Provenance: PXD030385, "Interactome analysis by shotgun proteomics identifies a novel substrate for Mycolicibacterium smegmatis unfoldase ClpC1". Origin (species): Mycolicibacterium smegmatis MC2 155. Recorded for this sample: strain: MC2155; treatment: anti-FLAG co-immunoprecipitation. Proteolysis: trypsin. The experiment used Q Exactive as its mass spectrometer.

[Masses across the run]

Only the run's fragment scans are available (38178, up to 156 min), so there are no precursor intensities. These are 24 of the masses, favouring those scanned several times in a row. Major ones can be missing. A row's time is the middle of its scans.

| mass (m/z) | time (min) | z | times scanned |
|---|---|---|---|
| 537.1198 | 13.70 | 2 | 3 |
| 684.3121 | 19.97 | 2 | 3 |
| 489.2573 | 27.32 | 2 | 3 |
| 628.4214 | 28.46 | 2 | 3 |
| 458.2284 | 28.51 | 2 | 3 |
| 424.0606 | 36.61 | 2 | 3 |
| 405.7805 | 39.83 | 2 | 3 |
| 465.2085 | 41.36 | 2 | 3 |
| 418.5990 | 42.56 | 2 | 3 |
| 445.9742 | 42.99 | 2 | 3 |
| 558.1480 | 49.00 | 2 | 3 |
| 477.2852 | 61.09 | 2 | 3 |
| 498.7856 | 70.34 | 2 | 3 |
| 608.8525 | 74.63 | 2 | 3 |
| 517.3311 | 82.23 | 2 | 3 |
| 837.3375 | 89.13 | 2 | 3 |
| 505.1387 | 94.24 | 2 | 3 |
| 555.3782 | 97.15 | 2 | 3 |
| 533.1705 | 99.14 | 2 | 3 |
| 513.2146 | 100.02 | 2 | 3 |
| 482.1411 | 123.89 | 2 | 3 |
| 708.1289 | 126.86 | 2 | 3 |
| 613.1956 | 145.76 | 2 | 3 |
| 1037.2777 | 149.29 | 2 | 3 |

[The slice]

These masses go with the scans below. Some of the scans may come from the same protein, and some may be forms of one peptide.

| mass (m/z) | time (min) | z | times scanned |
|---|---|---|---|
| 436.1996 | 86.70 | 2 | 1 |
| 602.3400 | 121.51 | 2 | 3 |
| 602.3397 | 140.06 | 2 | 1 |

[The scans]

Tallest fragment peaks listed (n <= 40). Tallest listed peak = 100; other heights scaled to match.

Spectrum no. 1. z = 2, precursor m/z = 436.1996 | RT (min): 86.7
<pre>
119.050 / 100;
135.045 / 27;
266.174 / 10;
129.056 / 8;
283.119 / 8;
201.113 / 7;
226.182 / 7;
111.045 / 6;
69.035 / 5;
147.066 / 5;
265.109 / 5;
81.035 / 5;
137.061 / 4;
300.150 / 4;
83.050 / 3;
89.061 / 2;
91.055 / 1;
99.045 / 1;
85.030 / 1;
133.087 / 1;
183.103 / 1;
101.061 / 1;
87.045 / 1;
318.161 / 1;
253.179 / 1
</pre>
Plausible peptides: none found

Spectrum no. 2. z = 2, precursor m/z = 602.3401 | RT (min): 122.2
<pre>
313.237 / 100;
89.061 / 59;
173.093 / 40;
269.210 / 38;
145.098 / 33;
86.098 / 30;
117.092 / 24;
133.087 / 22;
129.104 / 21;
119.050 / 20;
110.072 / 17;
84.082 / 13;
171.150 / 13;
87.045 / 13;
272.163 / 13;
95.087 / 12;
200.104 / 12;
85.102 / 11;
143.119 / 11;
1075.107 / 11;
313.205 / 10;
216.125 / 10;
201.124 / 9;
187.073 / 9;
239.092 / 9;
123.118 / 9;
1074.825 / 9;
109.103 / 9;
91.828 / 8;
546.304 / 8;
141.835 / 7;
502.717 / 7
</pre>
Plausible peptides: {"ATKGSADAARVR selected as M+1": "outside chance, 25%"}
Protein: Aspartyl/glutamyl-tRNA(Asn/Gln) amidotransferase subunit B (gatB, A0QUX1), if the peptide is right
Interpreted peaks: imm K-17 = 84.082; a2 = 145.098; b2 = 173.093

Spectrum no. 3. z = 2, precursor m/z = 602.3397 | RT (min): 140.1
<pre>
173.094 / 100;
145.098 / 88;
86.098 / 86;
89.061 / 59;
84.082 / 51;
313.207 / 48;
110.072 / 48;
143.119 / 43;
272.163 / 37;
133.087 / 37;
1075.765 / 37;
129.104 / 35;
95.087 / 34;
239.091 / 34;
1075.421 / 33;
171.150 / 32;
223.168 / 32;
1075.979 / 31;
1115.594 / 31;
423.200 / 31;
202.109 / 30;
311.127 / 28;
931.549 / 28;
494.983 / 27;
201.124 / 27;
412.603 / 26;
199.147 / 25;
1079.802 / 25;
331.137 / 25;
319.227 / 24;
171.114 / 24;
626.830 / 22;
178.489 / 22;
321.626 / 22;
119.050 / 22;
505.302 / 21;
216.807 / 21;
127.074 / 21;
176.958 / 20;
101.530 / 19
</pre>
Plausible peptides: unknown

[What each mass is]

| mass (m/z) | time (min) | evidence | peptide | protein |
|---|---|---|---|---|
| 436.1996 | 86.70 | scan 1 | unlabelled | - |
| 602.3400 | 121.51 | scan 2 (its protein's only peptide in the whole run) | ATKGSADAARVR selected as M+1 (only a guess) | gatB, if the peptide is right (rests on one peptide) |
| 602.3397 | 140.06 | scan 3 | unlabelled | - |